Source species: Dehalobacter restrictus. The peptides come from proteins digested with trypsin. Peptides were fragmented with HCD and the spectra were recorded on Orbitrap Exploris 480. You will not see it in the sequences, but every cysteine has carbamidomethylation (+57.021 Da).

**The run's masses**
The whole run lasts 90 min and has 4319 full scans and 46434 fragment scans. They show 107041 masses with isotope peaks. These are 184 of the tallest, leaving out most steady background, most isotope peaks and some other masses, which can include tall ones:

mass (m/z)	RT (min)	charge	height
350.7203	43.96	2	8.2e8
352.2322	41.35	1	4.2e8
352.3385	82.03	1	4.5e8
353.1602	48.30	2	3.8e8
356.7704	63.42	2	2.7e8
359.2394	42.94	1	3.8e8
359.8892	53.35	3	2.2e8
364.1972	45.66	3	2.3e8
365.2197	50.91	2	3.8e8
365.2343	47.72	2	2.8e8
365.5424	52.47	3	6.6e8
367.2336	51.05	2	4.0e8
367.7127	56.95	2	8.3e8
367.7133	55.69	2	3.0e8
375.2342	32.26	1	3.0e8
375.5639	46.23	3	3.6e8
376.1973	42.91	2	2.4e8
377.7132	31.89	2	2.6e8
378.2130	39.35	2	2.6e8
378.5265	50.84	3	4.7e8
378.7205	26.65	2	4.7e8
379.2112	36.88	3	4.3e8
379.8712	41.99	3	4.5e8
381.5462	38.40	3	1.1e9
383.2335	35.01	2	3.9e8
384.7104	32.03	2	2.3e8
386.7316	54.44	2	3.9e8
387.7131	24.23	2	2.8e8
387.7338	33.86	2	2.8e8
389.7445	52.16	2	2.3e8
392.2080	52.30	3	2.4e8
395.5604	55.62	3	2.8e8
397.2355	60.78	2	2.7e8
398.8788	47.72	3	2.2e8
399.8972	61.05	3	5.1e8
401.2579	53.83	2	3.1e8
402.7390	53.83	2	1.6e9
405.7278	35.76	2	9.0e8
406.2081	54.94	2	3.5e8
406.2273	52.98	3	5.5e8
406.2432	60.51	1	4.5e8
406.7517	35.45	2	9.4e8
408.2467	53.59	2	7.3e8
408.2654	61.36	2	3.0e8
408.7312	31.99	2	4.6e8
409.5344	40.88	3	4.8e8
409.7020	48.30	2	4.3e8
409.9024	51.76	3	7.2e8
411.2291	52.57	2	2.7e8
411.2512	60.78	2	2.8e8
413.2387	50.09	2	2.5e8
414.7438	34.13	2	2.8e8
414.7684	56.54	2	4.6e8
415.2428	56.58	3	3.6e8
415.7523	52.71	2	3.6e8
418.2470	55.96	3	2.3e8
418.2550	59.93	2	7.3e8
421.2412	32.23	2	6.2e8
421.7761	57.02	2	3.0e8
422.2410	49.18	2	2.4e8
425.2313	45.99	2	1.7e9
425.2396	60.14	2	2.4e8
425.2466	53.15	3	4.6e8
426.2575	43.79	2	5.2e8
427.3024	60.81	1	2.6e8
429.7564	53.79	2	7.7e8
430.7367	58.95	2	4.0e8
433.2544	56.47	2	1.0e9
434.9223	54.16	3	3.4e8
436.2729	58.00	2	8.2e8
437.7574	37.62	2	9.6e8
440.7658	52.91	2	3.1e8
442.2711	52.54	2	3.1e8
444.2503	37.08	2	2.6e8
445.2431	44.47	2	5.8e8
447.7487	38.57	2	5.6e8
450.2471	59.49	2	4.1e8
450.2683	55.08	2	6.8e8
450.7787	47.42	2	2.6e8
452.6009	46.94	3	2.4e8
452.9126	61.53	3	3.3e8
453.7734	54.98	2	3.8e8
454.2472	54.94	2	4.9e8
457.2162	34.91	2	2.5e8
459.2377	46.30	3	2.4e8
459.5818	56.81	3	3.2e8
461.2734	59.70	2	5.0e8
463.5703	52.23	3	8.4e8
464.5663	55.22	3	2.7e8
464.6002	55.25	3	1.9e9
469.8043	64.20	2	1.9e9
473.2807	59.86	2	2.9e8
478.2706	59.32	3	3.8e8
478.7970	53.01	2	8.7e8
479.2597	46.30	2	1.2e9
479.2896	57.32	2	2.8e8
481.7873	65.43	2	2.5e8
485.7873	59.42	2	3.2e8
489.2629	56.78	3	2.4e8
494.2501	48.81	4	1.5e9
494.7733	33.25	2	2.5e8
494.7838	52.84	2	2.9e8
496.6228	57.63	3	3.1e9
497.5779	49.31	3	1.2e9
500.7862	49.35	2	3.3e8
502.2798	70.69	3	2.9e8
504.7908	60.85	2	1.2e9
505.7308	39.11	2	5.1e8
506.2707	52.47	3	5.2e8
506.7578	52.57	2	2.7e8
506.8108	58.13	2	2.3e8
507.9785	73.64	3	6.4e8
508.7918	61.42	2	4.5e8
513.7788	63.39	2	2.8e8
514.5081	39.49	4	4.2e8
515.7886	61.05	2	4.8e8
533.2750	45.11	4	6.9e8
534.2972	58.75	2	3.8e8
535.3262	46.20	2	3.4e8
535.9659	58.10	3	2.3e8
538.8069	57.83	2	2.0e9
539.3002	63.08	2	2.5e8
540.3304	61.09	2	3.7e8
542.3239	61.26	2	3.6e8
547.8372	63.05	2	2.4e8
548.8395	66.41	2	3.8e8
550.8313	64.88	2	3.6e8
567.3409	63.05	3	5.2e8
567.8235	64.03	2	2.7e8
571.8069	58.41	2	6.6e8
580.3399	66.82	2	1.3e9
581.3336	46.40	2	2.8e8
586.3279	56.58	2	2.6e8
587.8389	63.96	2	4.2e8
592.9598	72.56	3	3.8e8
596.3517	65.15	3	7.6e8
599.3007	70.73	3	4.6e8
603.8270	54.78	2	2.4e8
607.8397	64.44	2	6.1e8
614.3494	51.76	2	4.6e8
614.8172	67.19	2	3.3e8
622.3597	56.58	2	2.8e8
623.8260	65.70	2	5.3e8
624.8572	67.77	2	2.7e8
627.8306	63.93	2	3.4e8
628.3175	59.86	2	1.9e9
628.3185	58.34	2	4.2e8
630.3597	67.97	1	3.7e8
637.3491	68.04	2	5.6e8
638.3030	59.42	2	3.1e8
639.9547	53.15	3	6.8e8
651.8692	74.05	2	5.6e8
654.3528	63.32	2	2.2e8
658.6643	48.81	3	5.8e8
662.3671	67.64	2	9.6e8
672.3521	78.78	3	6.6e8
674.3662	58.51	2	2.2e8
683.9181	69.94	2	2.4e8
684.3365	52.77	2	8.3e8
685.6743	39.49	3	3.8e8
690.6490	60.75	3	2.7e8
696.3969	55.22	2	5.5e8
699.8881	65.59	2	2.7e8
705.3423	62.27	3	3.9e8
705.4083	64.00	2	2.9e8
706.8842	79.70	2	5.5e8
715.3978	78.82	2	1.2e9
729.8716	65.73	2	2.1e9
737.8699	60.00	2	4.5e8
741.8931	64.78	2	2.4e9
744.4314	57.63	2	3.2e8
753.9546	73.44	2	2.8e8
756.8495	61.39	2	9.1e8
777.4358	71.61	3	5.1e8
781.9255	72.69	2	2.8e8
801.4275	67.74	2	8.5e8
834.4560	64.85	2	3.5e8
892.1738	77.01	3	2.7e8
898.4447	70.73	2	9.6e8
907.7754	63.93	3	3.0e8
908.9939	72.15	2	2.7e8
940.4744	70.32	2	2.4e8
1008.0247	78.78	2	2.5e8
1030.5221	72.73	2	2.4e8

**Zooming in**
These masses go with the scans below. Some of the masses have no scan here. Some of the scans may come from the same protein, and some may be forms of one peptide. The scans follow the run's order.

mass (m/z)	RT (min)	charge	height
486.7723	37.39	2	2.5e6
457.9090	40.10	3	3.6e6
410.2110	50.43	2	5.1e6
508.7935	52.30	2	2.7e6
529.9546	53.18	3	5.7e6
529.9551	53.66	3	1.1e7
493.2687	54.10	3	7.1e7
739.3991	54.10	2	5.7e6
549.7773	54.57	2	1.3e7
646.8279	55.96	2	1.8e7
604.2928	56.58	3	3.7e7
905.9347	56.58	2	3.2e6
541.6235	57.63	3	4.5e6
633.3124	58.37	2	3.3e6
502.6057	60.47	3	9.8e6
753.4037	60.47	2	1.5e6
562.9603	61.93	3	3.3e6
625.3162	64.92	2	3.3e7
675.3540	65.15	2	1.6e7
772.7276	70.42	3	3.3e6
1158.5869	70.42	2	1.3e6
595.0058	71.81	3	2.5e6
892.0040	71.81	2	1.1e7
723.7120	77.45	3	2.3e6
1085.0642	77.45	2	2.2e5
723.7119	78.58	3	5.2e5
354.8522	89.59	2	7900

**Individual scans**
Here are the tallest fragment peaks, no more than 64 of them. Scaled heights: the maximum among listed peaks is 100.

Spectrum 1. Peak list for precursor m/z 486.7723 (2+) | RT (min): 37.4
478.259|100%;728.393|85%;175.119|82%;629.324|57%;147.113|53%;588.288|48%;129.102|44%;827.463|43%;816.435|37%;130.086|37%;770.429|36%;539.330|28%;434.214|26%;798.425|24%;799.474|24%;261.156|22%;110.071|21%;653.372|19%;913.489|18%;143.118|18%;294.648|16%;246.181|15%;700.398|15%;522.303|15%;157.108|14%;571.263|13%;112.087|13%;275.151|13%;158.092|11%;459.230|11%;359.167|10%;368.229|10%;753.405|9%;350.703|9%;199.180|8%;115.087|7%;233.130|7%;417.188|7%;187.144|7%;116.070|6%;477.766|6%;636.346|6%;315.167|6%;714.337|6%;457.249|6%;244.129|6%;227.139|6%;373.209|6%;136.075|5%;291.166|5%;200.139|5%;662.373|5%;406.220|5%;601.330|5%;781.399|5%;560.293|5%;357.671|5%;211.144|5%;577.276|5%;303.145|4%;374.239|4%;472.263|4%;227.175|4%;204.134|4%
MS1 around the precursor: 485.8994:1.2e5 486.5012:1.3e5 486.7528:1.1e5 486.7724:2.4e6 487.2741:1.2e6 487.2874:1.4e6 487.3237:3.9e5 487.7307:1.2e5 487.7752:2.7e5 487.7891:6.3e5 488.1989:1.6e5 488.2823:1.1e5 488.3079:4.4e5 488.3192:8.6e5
First choice: RYNPGPLR (99%)
Peak annotations:
478.26: parent-NH3++
175.12: y1
588.29: b5
816.44: y7
770.43: a7
539.33: y5
434.21: b3
798.43: b7
653.37: y6
294.65: b5++
522.30: y5-NH3
157.11: y1-H2O
571.26: b5-NH3
112.09: R-NH3 immonium
158.09: y1-NH3
368.23: y3-NH3
417.19: b3-NH3
477.77: parent-H2O++
636.35: y6-NH3
136.08: Y immonium
406.22: a3
781.40: b7-NH3
560.29: a5
211.14: int PL
303.15: b2-NH3

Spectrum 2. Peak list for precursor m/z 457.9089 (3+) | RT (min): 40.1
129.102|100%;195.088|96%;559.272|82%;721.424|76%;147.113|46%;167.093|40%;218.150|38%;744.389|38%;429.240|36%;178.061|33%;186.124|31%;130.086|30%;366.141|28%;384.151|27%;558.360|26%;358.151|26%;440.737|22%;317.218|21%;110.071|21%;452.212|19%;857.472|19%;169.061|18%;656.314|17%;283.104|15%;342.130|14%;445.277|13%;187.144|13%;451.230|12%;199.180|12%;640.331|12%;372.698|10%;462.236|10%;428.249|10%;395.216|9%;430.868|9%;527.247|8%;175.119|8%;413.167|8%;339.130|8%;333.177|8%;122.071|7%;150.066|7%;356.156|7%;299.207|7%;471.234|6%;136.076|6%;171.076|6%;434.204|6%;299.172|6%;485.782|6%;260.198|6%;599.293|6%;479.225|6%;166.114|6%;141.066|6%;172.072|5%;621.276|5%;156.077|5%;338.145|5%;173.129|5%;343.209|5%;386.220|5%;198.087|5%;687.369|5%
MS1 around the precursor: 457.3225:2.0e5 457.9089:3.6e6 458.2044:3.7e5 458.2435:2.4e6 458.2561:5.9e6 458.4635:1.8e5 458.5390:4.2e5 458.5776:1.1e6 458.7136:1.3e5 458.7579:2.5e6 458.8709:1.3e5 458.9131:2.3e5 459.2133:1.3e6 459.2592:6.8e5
First choice: EGNTIIGKPEDAK (99%)
Peak annotations:
129.10: y1-H2O
559.27: y5
147.11: y1
167.09: y3++
218.15: y2
744.39: y7
429.24: y8++
130.09: y1-NH3
384.15: b4-H2O
857.47: y8
169.06: b2-H2O
283.10: b3-H2O
342.13: int PED
372.70: y7++
413.17: int PEDA
333.18: y3
299.21: int IGK
485.78: y9++
687.37: y6

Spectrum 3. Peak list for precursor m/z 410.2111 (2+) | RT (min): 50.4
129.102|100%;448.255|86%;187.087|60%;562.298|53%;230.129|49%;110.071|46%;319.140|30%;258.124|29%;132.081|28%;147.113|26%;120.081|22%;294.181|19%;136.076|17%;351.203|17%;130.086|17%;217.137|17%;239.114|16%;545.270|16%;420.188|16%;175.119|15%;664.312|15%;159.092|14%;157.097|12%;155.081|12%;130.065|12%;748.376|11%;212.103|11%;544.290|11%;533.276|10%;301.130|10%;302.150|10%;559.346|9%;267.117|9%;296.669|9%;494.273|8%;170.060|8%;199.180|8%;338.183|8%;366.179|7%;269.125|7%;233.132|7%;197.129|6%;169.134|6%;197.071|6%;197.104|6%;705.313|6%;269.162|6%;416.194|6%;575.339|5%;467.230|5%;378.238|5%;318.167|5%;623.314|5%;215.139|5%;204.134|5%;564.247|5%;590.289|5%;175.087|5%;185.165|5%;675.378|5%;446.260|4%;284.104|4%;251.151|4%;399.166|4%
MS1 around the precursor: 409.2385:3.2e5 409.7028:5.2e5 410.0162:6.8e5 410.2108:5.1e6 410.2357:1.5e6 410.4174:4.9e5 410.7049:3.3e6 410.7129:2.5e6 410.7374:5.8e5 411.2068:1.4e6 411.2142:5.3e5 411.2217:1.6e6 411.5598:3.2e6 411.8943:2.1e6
First choice: AWNPGFK (99%)
Peak annotations:
129.10: y1-H2O
448.26: y4
562.30: y5
230.13: a2
258.12: b2
147.11: y1
120.08: F immonium
294.18: y2
351.20: y3
130.09: y1-NH3
545.27: y5-NH3
159.09: W immonium
748.38: y6
302.15: int PGF
366.18: y6-NH3++
269.13: int NPG
416.19: int NPGF

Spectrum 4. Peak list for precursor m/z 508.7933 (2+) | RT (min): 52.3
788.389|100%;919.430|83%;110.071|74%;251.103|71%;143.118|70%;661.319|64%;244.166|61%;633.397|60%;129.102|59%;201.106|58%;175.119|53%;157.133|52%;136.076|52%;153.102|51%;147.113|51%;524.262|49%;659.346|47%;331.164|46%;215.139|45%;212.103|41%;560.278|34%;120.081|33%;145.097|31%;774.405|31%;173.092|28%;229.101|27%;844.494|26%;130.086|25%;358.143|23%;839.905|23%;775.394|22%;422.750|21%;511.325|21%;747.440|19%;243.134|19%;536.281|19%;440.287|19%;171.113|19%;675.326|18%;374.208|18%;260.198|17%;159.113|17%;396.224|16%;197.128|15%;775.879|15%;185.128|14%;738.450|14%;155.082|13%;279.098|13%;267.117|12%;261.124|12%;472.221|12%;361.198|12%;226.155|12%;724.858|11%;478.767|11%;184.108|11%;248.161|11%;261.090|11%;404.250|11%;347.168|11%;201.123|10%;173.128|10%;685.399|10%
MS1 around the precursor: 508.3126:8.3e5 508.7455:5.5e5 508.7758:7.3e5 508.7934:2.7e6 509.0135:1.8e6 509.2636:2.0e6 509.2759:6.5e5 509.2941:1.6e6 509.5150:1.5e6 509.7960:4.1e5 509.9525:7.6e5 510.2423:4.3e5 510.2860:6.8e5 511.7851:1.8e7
First choice: ATPNPYILK (99%)
Peak annotations:
633.40: y5
129.10: y1-H2O
136.08: Y immonium
147.11: y1
145.10: a2
173.09: b2
844.49: y7
130.09: y1-NH3
422.75: y7++
747.44: y6
260.20: y2
155.08: b2-H2O

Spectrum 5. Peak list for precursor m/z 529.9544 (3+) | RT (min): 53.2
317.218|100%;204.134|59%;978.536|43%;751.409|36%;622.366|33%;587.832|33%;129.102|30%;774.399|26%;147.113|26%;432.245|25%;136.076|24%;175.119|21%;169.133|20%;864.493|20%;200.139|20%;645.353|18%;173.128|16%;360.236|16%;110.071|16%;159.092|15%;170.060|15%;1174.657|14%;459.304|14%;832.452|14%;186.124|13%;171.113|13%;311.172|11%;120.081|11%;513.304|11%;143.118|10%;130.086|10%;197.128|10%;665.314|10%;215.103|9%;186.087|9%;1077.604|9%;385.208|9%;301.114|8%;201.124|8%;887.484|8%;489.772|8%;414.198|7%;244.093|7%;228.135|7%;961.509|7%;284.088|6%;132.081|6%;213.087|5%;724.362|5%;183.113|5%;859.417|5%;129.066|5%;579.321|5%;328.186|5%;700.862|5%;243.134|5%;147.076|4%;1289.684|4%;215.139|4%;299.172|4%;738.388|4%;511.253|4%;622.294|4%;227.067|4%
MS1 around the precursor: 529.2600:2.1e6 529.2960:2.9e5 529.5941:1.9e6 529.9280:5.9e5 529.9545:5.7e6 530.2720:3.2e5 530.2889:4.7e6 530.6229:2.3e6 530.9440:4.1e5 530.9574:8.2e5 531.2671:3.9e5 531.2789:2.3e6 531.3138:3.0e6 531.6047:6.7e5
First choice: LGQDPVNLEYVGKR (99%)
Peak annotations:
978.54: y8
751.41: y6
622.37: y5
587.83: y10++
136.08: Y immonium
175.12: y1
864.49: y7
360.24: y3
1174.66: y10
459.30: y4
171.11: b2
311.17: int PVN
143.12: a2
1077.60: y9
301.11: int GQD
489.77: y8++
414.20: b4
961.51: y8-NH3
724.36: b7
579.32: y10-NH3++
700.86: y12-NH3++
1289.68: y11
299.17: b3
511.25: b5

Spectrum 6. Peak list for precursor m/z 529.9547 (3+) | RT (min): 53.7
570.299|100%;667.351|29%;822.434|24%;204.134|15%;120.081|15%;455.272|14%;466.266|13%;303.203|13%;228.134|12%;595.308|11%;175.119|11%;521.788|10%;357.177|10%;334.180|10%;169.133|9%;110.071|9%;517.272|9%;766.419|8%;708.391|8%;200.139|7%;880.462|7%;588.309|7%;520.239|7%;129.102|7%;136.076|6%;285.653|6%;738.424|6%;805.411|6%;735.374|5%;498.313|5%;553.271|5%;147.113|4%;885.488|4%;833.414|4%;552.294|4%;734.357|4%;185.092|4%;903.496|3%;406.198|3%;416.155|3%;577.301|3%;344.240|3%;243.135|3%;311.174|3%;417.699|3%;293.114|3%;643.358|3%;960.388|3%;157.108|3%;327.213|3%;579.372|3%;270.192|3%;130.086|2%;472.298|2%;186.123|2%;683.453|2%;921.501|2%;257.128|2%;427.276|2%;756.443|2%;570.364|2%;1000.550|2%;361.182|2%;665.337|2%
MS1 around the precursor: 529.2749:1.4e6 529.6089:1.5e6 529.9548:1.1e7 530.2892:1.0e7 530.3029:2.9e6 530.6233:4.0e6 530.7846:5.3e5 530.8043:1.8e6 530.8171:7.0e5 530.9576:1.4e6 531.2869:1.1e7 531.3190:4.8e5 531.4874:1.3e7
First choice: RLGQDPVNLEYVGK (99%)
Peak annotations:
570.30: b5
667.35: b6
822.43: y7
204.13: y2
455.27: b4
466.27: y4
303.20: y3
228.13: int NL
595.31: y5
357.18: int NLE
334.18: b6++
766.42: b7
708.39: y6
200.14: int NL-CO
880.46: b8
520.24: int NLEY
129.10: y1-H2O
136.08: Y immonium
285.65: b5++
738.42: a7
805.41: y7-NH3
553.27: b5-NH3
147.11: y1
903.50: y8-H2O
406.20: int LEY
577.30: y5-H2O
243.14: int LE
293.11: int EY
327.21: b3
270.19: b2
130.09: y1-NH3
186.12: y2-H2O
921.50: y8
427.28: a4
1000.55: y9-H2O

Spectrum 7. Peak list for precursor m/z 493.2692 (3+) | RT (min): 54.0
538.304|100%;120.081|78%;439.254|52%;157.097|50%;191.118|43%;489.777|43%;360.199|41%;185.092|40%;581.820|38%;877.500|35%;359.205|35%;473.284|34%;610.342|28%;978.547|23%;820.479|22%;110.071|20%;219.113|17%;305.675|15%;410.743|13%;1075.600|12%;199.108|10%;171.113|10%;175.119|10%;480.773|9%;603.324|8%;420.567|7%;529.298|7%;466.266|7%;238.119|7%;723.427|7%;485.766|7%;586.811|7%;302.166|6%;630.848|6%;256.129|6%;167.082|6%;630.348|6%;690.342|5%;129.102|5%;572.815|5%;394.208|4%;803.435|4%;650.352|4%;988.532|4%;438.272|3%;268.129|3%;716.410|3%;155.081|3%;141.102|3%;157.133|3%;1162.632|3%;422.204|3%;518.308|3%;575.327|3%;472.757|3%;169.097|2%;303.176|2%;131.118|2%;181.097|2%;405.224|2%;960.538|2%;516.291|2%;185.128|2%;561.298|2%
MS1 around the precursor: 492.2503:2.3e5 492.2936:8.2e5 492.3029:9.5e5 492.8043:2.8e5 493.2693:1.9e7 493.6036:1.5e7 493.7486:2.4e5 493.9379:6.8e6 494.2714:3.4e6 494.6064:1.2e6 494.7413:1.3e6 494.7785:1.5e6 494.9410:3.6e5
First choice: FAPSPTGPLHIGGAR (99%)
Peak annotations:
538.30: y11++
120.08: F immonium
439.25: y9++
157.10: int PS-CO
191.12: a2
489.78: y10++
360.20: y4
185.09: int PS
581.82: y12++
877.50: y9
473.28: y5
610.34: y6
978.55: y10
820.48: y8
110.07: H immonium
219.11: b2
305.68: y6++
410.74: y8++
1075.60: y11
199.11: int PT
171.11: int IG
175.12: y1
480.77: y10-H2O++
603.32: int PTGPLH
420.57: y13+++
529.30: y11-H2O++
466.27: int PTGPL
238.12: int APS-H2O
723.43: y7
630.85: y13++ isotope
256.13: int APS
167.08: int PS-H2O
630.35: y13++
572.82: y12-H2O++
155.08: int GP
141.10: int AP-CO
1162.63: y12
518.31: int PLHIG
575.33: int PLHIGG
169.10: int AP
303.18: y3
181.10: int PT-H2O
405.22: int GPLH
960.54: y10-H2O

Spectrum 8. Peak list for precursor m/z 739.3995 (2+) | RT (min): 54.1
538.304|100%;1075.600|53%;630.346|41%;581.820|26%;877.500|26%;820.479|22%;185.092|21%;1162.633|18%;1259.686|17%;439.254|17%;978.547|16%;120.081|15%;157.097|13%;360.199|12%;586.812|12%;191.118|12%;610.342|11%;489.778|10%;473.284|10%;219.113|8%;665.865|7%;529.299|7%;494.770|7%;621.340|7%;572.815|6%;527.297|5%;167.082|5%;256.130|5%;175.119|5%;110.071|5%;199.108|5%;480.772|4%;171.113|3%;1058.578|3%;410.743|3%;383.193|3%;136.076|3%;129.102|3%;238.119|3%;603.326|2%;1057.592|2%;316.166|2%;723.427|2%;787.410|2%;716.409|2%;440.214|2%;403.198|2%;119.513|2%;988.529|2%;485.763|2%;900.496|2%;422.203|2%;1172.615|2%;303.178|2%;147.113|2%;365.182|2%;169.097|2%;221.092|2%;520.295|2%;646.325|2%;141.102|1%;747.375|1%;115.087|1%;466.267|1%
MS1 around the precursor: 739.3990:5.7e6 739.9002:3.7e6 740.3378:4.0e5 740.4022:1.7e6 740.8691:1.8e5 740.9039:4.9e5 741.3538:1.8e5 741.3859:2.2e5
The same neutral mass as scan 7, at another charge and at about the same time. The peaks in common include scan 7's y9++, y10, y10++, y11, y11++, y12, y12++ and y13++.
First choice: FAPSPTGPLHIGGAR (99%)
Peak annotations:
538.30: y11++
1075.60: y11
630.35: y13++
581.82: y12++
877.50: y9
820.48: y8
185.09: int PS
1162.63: y12
1259.69: y13
439.25: y9++
978.55: y10
120.08: F immonium
157.10: int PS-CO
360.20: y4
191.12: a2
610.34: y6
489.78: y10++
473.28: y5
219.11: b2
665.87: y14++
529.30: y11-H2O++
621.34: y13-H2O++
572.82: y12-H2O++
167.08: int PS-H2O
256.13: int APS
175.12: y1
110.07: H immonium
199.11: int PT
480.77: y10-H2O++
171.11: int IG
1058.58: y11-NH3
410.74: y8++
383.19: int PSPT
238.12: int APS-H2O
603.33: int PTGPLH
1057.59: y11-H2O
316.17: b3
723.43: y7
440.21: int PSPTG
403.20: b4
303.18: y3
169.10: int AP
141.10: int AP-CO
466.27: int PTGPL

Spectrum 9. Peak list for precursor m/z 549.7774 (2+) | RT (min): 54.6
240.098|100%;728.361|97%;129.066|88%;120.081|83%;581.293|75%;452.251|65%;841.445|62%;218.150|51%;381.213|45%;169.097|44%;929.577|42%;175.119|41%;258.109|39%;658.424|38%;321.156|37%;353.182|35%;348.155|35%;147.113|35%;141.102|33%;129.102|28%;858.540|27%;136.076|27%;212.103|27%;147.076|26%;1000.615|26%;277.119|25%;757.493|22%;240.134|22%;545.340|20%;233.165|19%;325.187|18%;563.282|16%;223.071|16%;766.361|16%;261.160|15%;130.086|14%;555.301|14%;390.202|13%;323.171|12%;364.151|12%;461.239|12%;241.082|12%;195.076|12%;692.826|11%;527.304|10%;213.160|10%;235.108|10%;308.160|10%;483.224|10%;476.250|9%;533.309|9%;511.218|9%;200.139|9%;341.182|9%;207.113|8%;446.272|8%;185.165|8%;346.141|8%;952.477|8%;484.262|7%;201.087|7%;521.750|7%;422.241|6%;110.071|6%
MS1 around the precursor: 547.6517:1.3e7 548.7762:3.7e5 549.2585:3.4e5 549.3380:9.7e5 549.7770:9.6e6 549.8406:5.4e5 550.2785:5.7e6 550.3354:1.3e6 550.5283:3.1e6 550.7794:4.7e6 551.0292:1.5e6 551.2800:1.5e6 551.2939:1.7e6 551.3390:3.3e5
First choice: EQLFEAYAK (99%)
Peak annotations:
240.10: b2-H2O
728.36: y6
120.08: F immonium
581.29: y5
452.25: y4
841.45: y7
218.15: y2
381.21: y3
258.11: b2
353.18: b3-H2O
348.16: int FEA
147.11: y1
129.10: y1-H2O
136.08: Y immonium
277.12: int FE
233.17: int LF-CO
563.28: y5-H2O
261.16: int LF
130.09: y1-NH3
390.20: int LFE
364.15: int EAY
461.24: int LFEA
241.08: b2-NH3
235.11: int AY
476.25: y8-H2O++
511.22: int FEAY
200.14: y2-H2O
207.11: int AY-CO
346.14: int EAY-H2O
952.48: y8-NH3
201.09: int EA

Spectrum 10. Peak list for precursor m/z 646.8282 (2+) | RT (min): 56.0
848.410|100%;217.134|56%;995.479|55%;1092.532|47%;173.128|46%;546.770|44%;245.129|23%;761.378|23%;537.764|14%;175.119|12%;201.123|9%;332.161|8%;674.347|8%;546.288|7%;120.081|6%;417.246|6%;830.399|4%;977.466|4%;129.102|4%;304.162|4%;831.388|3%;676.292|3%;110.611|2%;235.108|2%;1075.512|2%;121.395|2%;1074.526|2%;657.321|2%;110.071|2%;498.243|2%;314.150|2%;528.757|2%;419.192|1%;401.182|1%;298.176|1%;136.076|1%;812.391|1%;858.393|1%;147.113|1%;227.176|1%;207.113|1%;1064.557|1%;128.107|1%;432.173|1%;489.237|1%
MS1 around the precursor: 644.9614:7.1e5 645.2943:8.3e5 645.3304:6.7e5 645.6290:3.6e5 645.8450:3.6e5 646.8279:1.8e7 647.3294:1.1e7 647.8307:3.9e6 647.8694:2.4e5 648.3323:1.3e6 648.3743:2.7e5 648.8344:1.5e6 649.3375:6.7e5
First choice: SLPFSSQEIER (99%)
Peak annotations:
848.41: y7
217.13: int PF-CO
995.48: y8
1092.53: y9
173.13: a2
546.77: y9++
245.13: int PF
761.38: y6
537.76: y9-H2O++
175.12: y1
201.12: b2
332.16: int PFS
674.35: y5
546.29: y4
120.08: F immonium
417.25: y3
830.40: y7-H2O
977.47: y8-H2O
304.16: y2
831.39: y7-NH3
676.29: int PFSSQE
235.11: int FS
1075.51: y9-NH3
1074.53: y9-H2O
657.32: y5-NH3
498.24: y8++
314.15: int PFS-H2O
419.19: int PFSS
298.18: b3
858.39: b8-H2O
207.11: int FS-CO
432.17: int SSQE
489.24: y8-H2O++

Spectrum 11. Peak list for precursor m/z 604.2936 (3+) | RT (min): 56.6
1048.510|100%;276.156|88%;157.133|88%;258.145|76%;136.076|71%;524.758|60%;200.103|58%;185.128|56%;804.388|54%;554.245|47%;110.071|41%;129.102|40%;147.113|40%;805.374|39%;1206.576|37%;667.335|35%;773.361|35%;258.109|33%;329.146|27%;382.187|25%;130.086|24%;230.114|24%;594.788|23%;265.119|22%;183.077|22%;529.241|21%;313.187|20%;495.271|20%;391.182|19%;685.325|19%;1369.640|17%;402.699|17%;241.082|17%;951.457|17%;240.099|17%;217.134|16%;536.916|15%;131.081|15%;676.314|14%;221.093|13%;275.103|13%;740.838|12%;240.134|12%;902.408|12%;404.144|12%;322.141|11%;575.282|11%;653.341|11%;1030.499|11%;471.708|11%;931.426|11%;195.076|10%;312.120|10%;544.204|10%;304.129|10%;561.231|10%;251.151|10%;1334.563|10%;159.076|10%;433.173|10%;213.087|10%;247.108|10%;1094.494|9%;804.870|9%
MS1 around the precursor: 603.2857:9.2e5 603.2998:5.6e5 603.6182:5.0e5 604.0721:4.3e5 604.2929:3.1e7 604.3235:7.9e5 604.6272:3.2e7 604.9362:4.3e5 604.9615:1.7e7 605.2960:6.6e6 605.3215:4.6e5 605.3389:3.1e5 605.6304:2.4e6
First choice: IAQEYGTPFHIYDEK (99%)
Peak annotations:
1048.51: y8
276.16: y2
157.13: a2
258.15: y2-H2O
136.08: Y immonium
524.76: y8++
200.10: int AQ
185.13: b2
804.39: y6
554.25: y4
110.07: H immonium
129.10: y1-H2O
147.11: y1
1206.58: y10
667.34: y5
773.36: int PFHIYD
258.11: int QE
329.15: int AQE
382.19: int PFH
130.09: y1-NH3
230.11: int QE-CO
594.79: y10-H2O++
529.24: int HIYD
313.19: b3
495.27: int PFHI
391.18: y3
685.33: y11++
1369.64: y11
402.70: y6++
951.46: y7
240.10: int QE-H2O
131.08: int GT-CO
676.31: y11-H2O++
221.09: int YG
740.84: y12-H2O++
322.14: int YGT
575.28: y9++
1030.50: y8-H2O
304.13: int YGT-H2O
251.15: int HI
159.08: int GT
804.87: y13-H2O++

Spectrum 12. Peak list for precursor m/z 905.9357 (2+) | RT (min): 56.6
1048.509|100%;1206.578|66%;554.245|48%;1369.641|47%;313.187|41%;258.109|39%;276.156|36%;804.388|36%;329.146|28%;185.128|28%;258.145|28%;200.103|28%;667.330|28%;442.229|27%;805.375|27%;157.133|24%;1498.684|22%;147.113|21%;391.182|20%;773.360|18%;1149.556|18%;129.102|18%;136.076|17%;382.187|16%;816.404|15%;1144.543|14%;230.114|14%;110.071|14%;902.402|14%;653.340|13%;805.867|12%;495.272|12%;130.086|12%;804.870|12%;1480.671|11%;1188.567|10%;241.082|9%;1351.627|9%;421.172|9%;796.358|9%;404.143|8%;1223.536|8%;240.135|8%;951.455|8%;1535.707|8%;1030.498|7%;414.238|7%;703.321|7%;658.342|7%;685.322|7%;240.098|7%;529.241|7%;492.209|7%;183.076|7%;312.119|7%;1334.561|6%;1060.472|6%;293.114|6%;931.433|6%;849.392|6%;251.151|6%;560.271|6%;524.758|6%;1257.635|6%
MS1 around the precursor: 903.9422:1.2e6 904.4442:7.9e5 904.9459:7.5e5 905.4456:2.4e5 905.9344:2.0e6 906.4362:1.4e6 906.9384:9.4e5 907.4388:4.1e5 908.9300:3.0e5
The same neutral mass as scan 11, at another charge and at about the same time. The peaks in common include that scan's y5, y6, y7, y8, y8++, y10, y11 and y11++.
First choice: IAQEYGTPFHIYDEK (99%)
Peak annotations:
1048.51: y8
1206.58: y10
554.25: y4
1369.64: y11
313.19: b3
258.11: int QE
276.16: y2
804.39: y6
329.15: int AQE
185.13: b2
258.15: y2-H2O
200.10: int AQ
667.33: y5
442.23: b4
157.13: a2
1498.68: y12
147.11: y1
391.18: y3
773.36: int PFHIYD
1149.56: y9
129.10: y1-H2O
136.08: Y immonium
382.19: int PFH
1144.54: b10
230.11: int QE-CO
110.07: H immonium
495.27: int PFHI
130.09: y1-NH3
804.87: y13-H2O++
1480.67: y12-H2O
1188.57: y10-H2O
1351.63: y11-H2O
421.17: int QEY
951.46: y7
1535.71: b13
1030.50: y8-H2O
414.24: a4
685.32: y11++
240.10: int QE-H2O
529.24: int HIYD
492.21: int AQEY
293.11: int EY
849.39: y14++
251.15: int HI
524.76: y8++
1257.64: b11

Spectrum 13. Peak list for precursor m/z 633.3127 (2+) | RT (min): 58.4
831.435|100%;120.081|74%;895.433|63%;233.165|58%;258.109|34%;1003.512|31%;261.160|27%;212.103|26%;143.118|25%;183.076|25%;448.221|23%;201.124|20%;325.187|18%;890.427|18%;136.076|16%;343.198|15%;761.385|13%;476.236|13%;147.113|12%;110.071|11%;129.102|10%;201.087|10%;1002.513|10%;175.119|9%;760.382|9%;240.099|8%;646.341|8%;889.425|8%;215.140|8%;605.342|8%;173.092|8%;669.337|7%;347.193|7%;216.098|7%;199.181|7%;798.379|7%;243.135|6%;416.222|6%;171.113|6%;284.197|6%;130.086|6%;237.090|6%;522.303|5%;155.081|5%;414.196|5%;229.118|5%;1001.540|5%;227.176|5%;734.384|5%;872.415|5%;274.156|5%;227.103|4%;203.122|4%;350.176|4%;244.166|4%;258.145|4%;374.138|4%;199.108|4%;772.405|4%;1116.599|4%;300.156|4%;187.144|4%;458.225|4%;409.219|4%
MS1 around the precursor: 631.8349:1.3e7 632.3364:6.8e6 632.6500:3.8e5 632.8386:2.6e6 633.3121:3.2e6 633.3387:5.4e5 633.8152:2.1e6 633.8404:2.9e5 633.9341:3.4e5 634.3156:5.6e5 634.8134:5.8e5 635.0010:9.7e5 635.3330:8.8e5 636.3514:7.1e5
First choice: EAGIPEM(+15.99)ISFR (99%)
Peak annotations:
831.44: y7-CH4SO
120.08: F immonium
895.43: y7
258.11: b3
183.08: b2-H2O
448.22: y7++
201.09: b2
175.12: y1
240.10: b3-H2O
605.34: y5-CH4SO
173.09: a2
669.34: y5
798.38: y6
416.22: y7-CH4SO++
522.30: y4
1001.54: y9-CH4SO
734.38: y6-CH4SO
374.14: int PEM(+15.99)
409.22: y3
Another precursor seems to contribute: FLLENGIEAEK (2+, m/z 631.84): y1 147.11, b2 261.16, y3 347.19, y4 476.24, y6 646.34, y7 760.38, y8 889.43, y9 1002.51

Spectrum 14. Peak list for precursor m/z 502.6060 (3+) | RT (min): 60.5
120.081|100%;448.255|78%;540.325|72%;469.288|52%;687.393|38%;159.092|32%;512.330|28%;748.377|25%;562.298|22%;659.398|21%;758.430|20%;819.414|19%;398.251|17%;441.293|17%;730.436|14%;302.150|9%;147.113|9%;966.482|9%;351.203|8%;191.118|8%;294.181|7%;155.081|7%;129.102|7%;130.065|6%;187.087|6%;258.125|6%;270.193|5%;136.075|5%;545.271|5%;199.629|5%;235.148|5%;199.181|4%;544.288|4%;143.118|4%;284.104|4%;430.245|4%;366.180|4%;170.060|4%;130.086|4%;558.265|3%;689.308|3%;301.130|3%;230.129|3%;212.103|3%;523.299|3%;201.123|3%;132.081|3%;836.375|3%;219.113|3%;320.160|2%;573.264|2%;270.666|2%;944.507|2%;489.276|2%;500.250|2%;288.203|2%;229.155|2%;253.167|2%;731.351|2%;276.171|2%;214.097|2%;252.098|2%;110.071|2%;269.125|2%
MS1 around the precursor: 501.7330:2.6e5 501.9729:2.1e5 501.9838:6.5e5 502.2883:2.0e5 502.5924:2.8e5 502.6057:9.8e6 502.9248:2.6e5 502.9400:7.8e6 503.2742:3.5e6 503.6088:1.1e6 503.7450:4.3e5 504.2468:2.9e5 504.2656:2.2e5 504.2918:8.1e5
Against scan 3, this peptide measures about 686.39 Da heavier. Recurring here: that scan's y1, y2, y3, y4, y5 and y6. Shifted by that mass: scan 3's b2 to 944.51 (b8 here).
First choice: RLQAAFAWNPGFK (99%)
Peak annotations:
120.08: F immonium
448.26: y4
540.33: b5
469.29: b4
687.39: b6
159.09: W immonium
512.33: a5
748.38: y6
562.30: y5
659.40: a6
758.43: b7
819.41: y7
398.25: b3
441.29: a4
730.44: a7
302.15: int PGF
147.11: y1
966.48: y8
351.20: y3
191.12: b3-NH3++
294.18: y2
155.08: int PG
129.10: y1-H2O
258.13: int AW
270.19: b2
545.27: y5-NH3
199.63: b3++
235.15: b4++
430.25: y4-H2O
366.18: y6-NH3++
130.09: y1-NH3
301.13: int WN
230.13: int AW-CO
212.10: int NP
523.30: b5-NH3
219.11: int AF
270.67: b5++
944.51: b8
253.17: b2-NH3
731.35: y6-NH3
276.17: y2-H2O
269.13: int NPG

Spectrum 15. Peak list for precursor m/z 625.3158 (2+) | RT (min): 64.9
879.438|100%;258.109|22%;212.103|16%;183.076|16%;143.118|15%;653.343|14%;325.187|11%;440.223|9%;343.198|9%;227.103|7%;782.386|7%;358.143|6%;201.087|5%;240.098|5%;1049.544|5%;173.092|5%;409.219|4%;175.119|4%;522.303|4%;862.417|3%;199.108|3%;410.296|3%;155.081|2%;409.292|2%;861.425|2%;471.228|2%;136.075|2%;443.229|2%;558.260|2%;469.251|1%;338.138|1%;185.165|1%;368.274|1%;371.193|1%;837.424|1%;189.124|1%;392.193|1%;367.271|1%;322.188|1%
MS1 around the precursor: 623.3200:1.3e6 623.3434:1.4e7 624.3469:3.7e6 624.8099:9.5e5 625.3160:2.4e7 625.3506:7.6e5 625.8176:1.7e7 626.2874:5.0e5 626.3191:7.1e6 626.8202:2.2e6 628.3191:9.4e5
Compared with scan 13, this peptide measures about 15.99 Da lighter. Recurring here: scan 13's b2, b3, y1, y3 and y4. Moved by the same mass, divided by the ion's charge: scan 13's y5 to 653.34, y6 to 782.39, y7 to 879.44, y7++ to 440.22.
First choice: EAGIPEMISFR (99%)
Peak annotations:
879.44: y7
258.11: b3
183.08: b2-H2O
653.34: y5
440.22: y7++
343.20: a4
227.10: int PE
782.39: y6
358.14: int PEM
201.09: b2
240.10: b3-H2O
1049.54: y9
173.09: a2
409.22: y3
175.12: y1
522.30: y4
862.42: y7-NH3
199.11: int PE-CO
861.43: y7-H2O
471.23: int IPEM
558.26: int PEMIS
371.19: b4
392.19: y3-NH3
322.19: y2

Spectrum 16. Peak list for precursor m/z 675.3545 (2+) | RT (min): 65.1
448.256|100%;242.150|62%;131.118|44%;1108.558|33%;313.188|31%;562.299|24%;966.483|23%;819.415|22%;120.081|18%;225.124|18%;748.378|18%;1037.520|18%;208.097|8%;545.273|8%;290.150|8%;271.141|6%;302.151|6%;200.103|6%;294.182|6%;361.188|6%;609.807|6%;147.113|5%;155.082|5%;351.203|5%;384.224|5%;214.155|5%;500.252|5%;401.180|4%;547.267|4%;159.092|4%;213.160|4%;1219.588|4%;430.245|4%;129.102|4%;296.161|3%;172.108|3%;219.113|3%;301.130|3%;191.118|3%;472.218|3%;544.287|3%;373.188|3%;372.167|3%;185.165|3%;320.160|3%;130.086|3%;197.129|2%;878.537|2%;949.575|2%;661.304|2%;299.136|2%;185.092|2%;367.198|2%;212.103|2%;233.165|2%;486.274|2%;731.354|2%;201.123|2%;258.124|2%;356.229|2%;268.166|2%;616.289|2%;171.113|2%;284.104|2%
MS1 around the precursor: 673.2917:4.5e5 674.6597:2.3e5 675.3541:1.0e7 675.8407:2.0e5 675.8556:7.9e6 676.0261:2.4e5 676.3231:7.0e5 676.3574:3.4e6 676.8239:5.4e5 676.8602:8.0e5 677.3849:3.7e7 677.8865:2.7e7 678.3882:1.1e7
Against scan 14, the neutral mass is about 156.10 Da lighter. Shared peaks include scan 14's y1, y2, y3, y4, y5, y6, y7 and y8. Shifted by that mass: scan 14's b3 to 242.15 (b2 here), b4 to 313.19 (b3 here), b5 to 384.22 (b4 here).
First choice: LQAAFAWNPGFK (99%)
Peak annotations:
448.26: y4
242.15: b2
1108.56: y10
313.19: b3
562.30: y5
966.48: y8
819.42: y7
120.08: F immonium
225.12: b2-NH3
748.38: y6
1037.52: y9
545.27: y5-NH3
290.15: int AAF
271.14: int QAA
302.15: int PGF
200.10: int QA
294.18: y2
361.19: int AAFA
147.11: y1
155.08: int PG
351.20: y3
384.22: b4
214.16: a2
159.09: W immonium
1219.59: y11-NH3
430.25: y4-H2O
129.10: y1-H2O
296.16: b3-NH3
172.11: int QA-CO
219.11: int AF
301.13: int WN
191.12: int AF-CO
372.17: int AWN
130.09: y1-NH3
367.20: b4-NH3
212.10: int NP
731.35: y6-NH3
258.12: int AW
356.23: a4

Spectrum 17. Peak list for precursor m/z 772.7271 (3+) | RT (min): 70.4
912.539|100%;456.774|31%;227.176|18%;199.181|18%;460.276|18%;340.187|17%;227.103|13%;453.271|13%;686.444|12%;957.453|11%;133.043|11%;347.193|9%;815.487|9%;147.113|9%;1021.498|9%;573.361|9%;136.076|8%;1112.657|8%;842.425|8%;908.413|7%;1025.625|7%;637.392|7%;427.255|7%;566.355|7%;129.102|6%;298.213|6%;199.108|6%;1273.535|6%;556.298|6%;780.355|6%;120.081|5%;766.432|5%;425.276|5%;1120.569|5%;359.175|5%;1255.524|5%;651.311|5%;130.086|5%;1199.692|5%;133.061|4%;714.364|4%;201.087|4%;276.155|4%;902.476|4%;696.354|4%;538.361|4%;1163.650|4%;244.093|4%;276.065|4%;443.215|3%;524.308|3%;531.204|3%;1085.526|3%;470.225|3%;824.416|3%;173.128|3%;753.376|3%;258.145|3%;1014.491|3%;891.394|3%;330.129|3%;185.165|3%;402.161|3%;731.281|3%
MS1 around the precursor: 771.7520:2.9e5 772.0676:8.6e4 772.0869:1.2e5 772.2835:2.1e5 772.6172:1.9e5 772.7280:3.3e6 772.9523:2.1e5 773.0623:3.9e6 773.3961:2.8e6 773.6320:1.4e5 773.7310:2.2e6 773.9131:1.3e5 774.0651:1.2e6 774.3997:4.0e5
First choice: ILAEEGTGADCSSLPELILAEK (99%)
Peak annotations:
912.54: y8
456.77: y8++
227.18: b2
199.18: a2
460.28: y4
340.19: int LPE
227.10: int PE
453.27: int LPEL
686.44: y6
957.45: b10
133.04: C(cam) immonium
347.19: y3
815.49: y7
147.11: y1
573.36: y5
1112.66: y10
842.43: b9
1025.63: y9
637.39: int PELILA
427.26: b4
566.36: int PELIL
129.10: y1-H2O
298.21: b3
199.11: int PE-CO
1273.54: b13-H2O
556.30: b5
130.09: y1-NH3
1199.69: y11
714.36: b7
201.09: int AE
276.16: y2
696.35: b7-H2O
244.09: int GAD
276.07: int DC
443.22: int LAEE
824.42: b9-H2O
753.38: b8-H2O
258.15: y2-H2O
330.13: int AEE
Another precursor seems to contribute: VMQVIEEAGGAIVLQESCSGIK (3+, m/z 773.40): b3 359.18, y6 651.31, y7 780.36, y8 908.41, b10 1014.49, y9 1021.50, b11 1085.53, y10 1120.57

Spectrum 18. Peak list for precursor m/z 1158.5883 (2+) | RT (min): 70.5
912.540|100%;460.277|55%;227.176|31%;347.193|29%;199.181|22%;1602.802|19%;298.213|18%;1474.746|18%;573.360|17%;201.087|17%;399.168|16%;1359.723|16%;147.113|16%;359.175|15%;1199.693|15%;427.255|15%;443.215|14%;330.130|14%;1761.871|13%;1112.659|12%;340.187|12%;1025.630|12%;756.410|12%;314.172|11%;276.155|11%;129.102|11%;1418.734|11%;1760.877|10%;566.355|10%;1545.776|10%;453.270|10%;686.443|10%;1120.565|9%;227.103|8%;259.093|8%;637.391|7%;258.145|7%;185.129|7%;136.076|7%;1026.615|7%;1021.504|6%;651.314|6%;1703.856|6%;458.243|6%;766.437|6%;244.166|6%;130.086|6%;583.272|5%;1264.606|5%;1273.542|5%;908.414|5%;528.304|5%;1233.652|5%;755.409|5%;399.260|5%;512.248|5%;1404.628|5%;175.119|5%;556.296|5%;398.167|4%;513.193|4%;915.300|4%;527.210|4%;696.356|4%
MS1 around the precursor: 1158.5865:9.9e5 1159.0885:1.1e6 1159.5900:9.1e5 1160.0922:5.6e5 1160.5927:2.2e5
Same neutral mass as scan 17, in a different charge state and at about the same time. Shared peaks include that scan's y3, y4, y5, y6, y8, y9, y10 and y11.
First choice: ILAEEGTGADCSSLPELILAEK (99%)
Peak annotations:
912.54: y8
460.28: y4
227.18: b2
347.19: y3
199.18: a2
1602.80: y15
298.21: b3
1474.75: y13
573.36: y5
201.09: int AE
1359.72: y12
147.11: y1
1199.69: y11
427.26: b4
443.22: int LAEE
330.13: int AEE
1761.87: y17 isotope
1112.66: y10
340.19: int LPE
1025.63: y9
314.17: int LAE
276.16: y2
129.10: y1-H2O
1760.88: y17
566.36: int PELIL
1545.78: y14
453.27: int LPEL
686.44: y6
227.10: int PE
259.09: int EE
637.39: int PELILA
258.15: y2-H2O
185.13: int LA
1703.86: y16
130.09: y1-NH3
1273.54: b13-H2O
528.30: a5
399.26: a4
1404.63: b14
556.30: b5
696.36: b7-H2O

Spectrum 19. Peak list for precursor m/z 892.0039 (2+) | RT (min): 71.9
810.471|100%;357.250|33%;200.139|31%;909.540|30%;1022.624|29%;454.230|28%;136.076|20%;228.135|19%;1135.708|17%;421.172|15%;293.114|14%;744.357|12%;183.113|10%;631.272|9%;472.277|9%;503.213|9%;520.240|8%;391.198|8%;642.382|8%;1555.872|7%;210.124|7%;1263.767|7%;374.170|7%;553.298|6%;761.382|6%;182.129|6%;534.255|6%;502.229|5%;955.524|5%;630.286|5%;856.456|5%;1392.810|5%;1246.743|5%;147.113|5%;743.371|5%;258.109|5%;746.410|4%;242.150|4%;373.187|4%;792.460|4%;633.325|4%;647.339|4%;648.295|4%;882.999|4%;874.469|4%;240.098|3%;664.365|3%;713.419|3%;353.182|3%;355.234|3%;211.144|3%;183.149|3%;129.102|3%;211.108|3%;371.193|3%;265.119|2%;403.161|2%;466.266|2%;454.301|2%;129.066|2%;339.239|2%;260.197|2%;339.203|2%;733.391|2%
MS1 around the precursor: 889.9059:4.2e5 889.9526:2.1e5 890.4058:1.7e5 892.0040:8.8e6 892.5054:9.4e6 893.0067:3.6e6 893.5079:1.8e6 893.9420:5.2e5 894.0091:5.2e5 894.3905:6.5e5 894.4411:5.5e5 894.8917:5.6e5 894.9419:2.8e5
First choice: QVYEQLLVPAGLDPLK (99%)
Peak annotations:
810.47: y8
357.25: y3
200.14: a2
909.54: y9
1022.62: y10
454.23: int PAGLD
136.08: Y immonium
228.14: b2
1135.71: y11
421.17: int YEQ
293.11: int YE
744.36: b6-NH3
631.27: b5-NH3
472.28: y4
503.21: b4-NH3
520.24: b4
391.20: b3
642.38: y6
1555.87: y14
210.12: b2-H2O
1263.77: y12
374.17: b3-NH3
761.38: b6
534.26: int YEQL
502.23: b4-H2O
955.52: b8-H2O
630.29: b5-H2O
856.46: b7-H2O
1392.81: y13
1246.74: y12-NH3
147.11: y1
743.37: b6-H2O
258.11: int EQ
242.15: int QL
373.19: b3-H2O
792.46: y8-H2O
648.30: b5
883.00: parent-H2O++
874.47: b7
240.10: int EQ-H2O
713.42: y7
353.18: int EQL-H2O
355.23: int QLL
211.14: int PL
183.15: int PL-CO
129.10: y1-H2O
211.11: b2-NH3
371.19: int EQL
265.12: int YE-CO
403.16: int YEQ-H2O
454.30: int QLLV
129.07: int AG
339.24: y3-H2O
260.20: y2
339.20: int PAGL
733.39: a6

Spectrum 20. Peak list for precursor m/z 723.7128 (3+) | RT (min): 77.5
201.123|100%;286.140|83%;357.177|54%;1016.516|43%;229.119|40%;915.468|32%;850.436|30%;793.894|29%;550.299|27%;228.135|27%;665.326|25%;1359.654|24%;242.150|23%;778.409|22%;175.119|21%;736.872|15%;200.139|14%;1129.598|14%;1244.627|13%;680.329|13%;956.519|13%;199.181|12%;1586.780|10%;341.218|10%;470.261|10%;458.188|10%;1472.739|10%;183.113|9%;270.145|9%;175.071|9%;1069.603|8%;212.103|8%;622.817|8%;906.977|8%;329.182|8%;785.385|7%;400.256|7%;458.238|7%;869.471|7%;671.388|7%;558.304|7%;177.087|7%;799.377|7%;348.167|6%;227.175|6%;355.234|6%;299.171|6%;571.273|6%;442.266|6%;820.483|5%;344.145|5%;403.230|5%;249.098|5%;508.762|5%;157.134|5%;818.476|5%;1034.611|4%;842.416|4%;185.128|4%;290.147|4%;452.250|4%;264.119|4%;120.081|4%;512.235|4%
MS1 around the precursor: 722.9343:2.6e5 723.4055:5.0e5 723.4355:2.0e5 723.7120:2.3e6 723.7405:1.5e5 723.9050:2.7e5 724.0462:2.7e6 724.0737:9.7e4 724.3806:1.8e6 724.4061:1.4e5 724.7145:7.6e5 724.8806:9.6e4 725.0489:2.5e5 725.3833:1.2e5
First choice: DLGAIINLDDITHIDFLDR (99%)
Peak annotations:
201.12: a2
286.14: b3
357.18: b4
1016.52: y8
229.12: b2
915.47: y7
850.44: y14++
793.89: y13++
550.30: y4
228.14: int IN
665.33: y5
1359.65: y11
242.15: int LGA
778.41: y6
175.12: y1
736.87: y12++
200.14: int IN-CO
1129.60: y9
1244.63: y10
680.33: y11++
199.18: int II-CO
1586.78: y13
341.22: int IIN
470.26: b5
458.19: int NLDD
1472.74: y12
622.82: y10++
906.98: y15++
329.18: a4
785.39: y13-NH3++
458.24: y7++
227.18: int II
355.23: int LGAI
442.27: a5
344.15: int LDD
403.23: y3
508.76: y8++
157.13: int AI-CO
185.13: int AI
290.15: y2
452.25: b5-H2O
120.08: F immonium

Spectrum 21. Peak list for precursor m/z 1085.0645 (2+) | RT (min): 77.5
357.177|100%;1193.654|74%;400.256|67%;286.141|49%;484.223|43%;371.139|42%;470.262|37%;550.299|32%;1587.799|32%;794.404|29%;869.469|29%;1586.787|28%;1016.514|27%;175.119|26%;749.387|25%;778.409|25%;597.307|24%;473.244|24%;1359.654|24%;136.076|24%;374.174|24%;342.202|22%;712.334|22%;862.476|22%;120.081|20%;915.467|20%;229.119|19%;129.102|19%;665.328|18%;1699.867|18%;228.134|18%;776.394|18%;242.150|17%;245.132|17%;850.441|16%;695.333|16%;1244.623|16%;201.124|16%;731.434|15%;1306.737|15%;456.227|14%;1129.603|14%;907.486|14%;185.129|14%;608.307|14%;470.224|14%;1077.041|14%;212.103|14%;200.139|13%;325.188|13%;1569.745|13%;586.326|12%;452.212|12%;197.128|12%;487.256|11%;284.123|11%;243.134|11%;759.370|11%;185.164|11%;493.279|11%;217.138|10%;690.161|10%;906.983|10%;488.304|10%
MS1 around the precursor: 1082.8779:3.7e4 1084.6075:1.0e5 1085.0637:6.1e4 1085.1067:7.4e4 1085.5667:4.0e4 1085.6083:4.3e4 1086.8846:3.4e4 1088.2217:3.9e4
The same neutral mass as scan 20, in a different charge state and at about the same time. The peaks in common include that scan's y7, y8, y9, y10, y11, y13, y14++ and y15++.
First choice: DLGAIINLDDITHIDFLDR (99%)
Peak annotations:
357.18: b4
286.14: b3
470.26: b5
550.30: y4
1587.80: y13 isotope
1586.79: y13
1016.51: y8
175.12: y1
778.41: y6
1359.65: y11
120.08: F immonium
915.47: y7
229.12: b2
665.33: y5
1699.87: y14
242.15: int LGA
850.44: y14++
1244.62: y10
201.12: a2
1129.60: y9
907.49: b9-H2O
1569.75: y13-NH3
906.98: y15++
Another precursor seems to contribute: MLEVLYLIPNIPDASVPVGK (2+, m/z 1084.60): b2 245.13, b3 374.17, y4 400.26, b4 473.24, b5 586.33, b6 749.39, b7 862.48, y9 869.47, y12 1193.65, y13 1306.74

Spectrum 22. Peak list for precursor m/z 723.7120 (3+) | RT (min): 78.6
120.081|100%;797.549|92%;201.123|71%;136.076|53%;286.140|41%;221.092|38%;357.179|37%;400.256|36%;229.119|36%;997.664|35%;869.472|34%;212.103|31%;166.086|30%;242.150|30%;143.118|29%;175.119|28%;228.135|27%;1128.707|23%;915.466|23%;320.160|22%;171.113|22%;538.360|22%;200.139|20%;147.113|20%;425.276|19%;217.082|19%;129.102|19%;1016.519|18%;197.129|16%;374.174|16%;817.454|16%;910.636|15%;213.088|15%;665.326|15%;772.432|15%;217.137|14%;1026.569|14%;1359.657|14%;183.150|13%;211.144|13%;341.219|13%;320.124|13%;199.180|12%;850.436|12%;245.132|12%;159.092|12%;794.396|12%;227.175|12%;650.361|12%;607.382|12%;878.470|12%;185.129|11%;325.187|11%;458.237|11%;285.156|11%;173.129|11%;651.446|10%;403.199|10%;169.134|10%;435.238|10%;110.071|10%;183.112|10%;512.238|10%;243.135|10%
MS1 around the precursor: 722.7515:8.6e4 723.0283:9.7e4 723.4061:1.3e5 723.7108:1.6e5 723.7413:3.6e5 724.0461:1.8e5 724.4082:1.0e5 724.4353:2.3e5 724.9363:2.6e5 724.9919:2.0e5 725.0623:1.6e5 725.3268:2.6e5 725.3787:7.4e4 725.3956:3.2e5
Same neutral mass as scan 21, in a different charge state. Shared peaks include scan 21's b3, b4, y1, y5, y7, y8, y11 and y14++.
First choice: DLGAIINLDDITHIDFLDR (99%)
Peak annotations:
120.08: F immonium
201.12: a2
286.14: b3
357.18: b4
229.12: b2
242.15: int LGA
175.12: y1
915.47: y7
1016.52: y8
665.33: y5
1359.66: y11
341.22: int IIN
850.44: y14++
458.24: y7++
110.07: H immonium

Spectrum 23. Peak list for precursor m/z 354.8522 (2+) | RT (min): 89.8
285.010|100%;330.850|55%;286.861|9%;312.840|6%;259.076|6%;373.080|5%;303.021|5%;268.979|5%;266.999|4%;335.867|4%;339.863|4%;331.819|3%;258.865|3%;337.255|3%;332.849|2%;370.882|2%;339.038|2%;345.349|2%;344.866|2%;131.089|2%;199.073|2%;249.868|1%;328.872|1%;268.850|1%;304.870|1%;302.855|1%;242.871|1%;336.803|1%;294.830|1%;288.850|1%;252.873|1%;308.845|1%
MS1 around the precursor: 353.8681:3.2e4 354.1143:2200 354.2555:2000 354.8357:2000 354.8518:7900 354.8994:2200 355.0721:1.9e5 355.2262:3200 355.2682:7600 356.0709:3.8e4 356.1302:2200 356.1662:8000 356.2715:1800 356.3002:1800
First choice: no confident match

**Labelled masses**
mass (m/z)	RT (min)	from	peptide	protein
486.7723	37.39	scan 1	RYNPGPLR	lysA
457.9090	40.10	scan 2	EGNTIIGKPEDAK	lysA
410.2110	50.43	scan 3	AWNPGFK	lysA
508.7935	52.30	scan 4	ATPNPYILK	lysA
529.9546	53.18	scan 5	LGQDPVNLEYVGKR	lysA
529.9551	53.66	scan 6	RLGQDPVNLEYVGK	lysA
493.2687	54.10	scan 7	FAPSPTGPLHIGGAR	-
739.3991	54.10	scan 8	FAPSPTGPLHIGGAR	-
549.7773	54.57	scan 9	EQLFEAYAK	lysA
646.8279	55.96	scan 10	SLPFSSQEIER	lysA
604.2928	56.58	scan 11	IAQEYGTPFHIYDEK	lysA
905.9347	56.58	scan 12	IAQEYGTPFHIYDEK	lysA
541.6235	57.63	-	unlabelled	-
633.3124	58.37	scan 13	EAGIPEM(+15.99)ISFR	lysA
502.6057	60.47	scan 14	RLQAAFAWNPGFK	lysA
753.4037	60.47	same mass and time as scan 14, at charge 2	RLQAAFAWNPGFK	lysA
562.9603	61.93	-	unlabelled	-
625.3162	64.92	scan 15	EAGIPEMISFR	lysA
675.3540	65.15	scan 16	LQAAFAWNPGFK	lysA
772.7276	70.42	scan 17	ILAEEGTGADCSSLPELILAEK	lysA
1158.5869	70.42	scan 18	ILAEEGTGADCSSLPELILAEK	lysA
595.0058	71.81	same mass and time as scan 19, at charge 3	QVYEQLLVPAGLDPLK	lysA
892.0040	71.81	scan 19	QVYEQLLVPAGLDPLK	lysA
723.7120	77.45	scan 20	DLGAIINLDDITHIDFLDR	lysA
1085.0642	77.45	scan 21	DLGAIINLDDITHIDFLDR	lysA
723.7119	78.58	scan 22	DLGAIINLDDITHIDFLDR	lysA
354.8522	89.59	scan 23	unlabelled	-

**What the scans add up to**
- Scans 1, 2, 3, 4, 5, 6, 9, 10, 11, 12, 13, 14, 15, 16, 17, 18, 19, 20, 21 and 22: 15 peptides of Diaminopimelate decarboxylase (lysA, A0A857DGJ6). These scans cover residues 5-30, 38-50, 57-87, 112-161, 167-175, 236-250 and 253-268 of its 417 residues.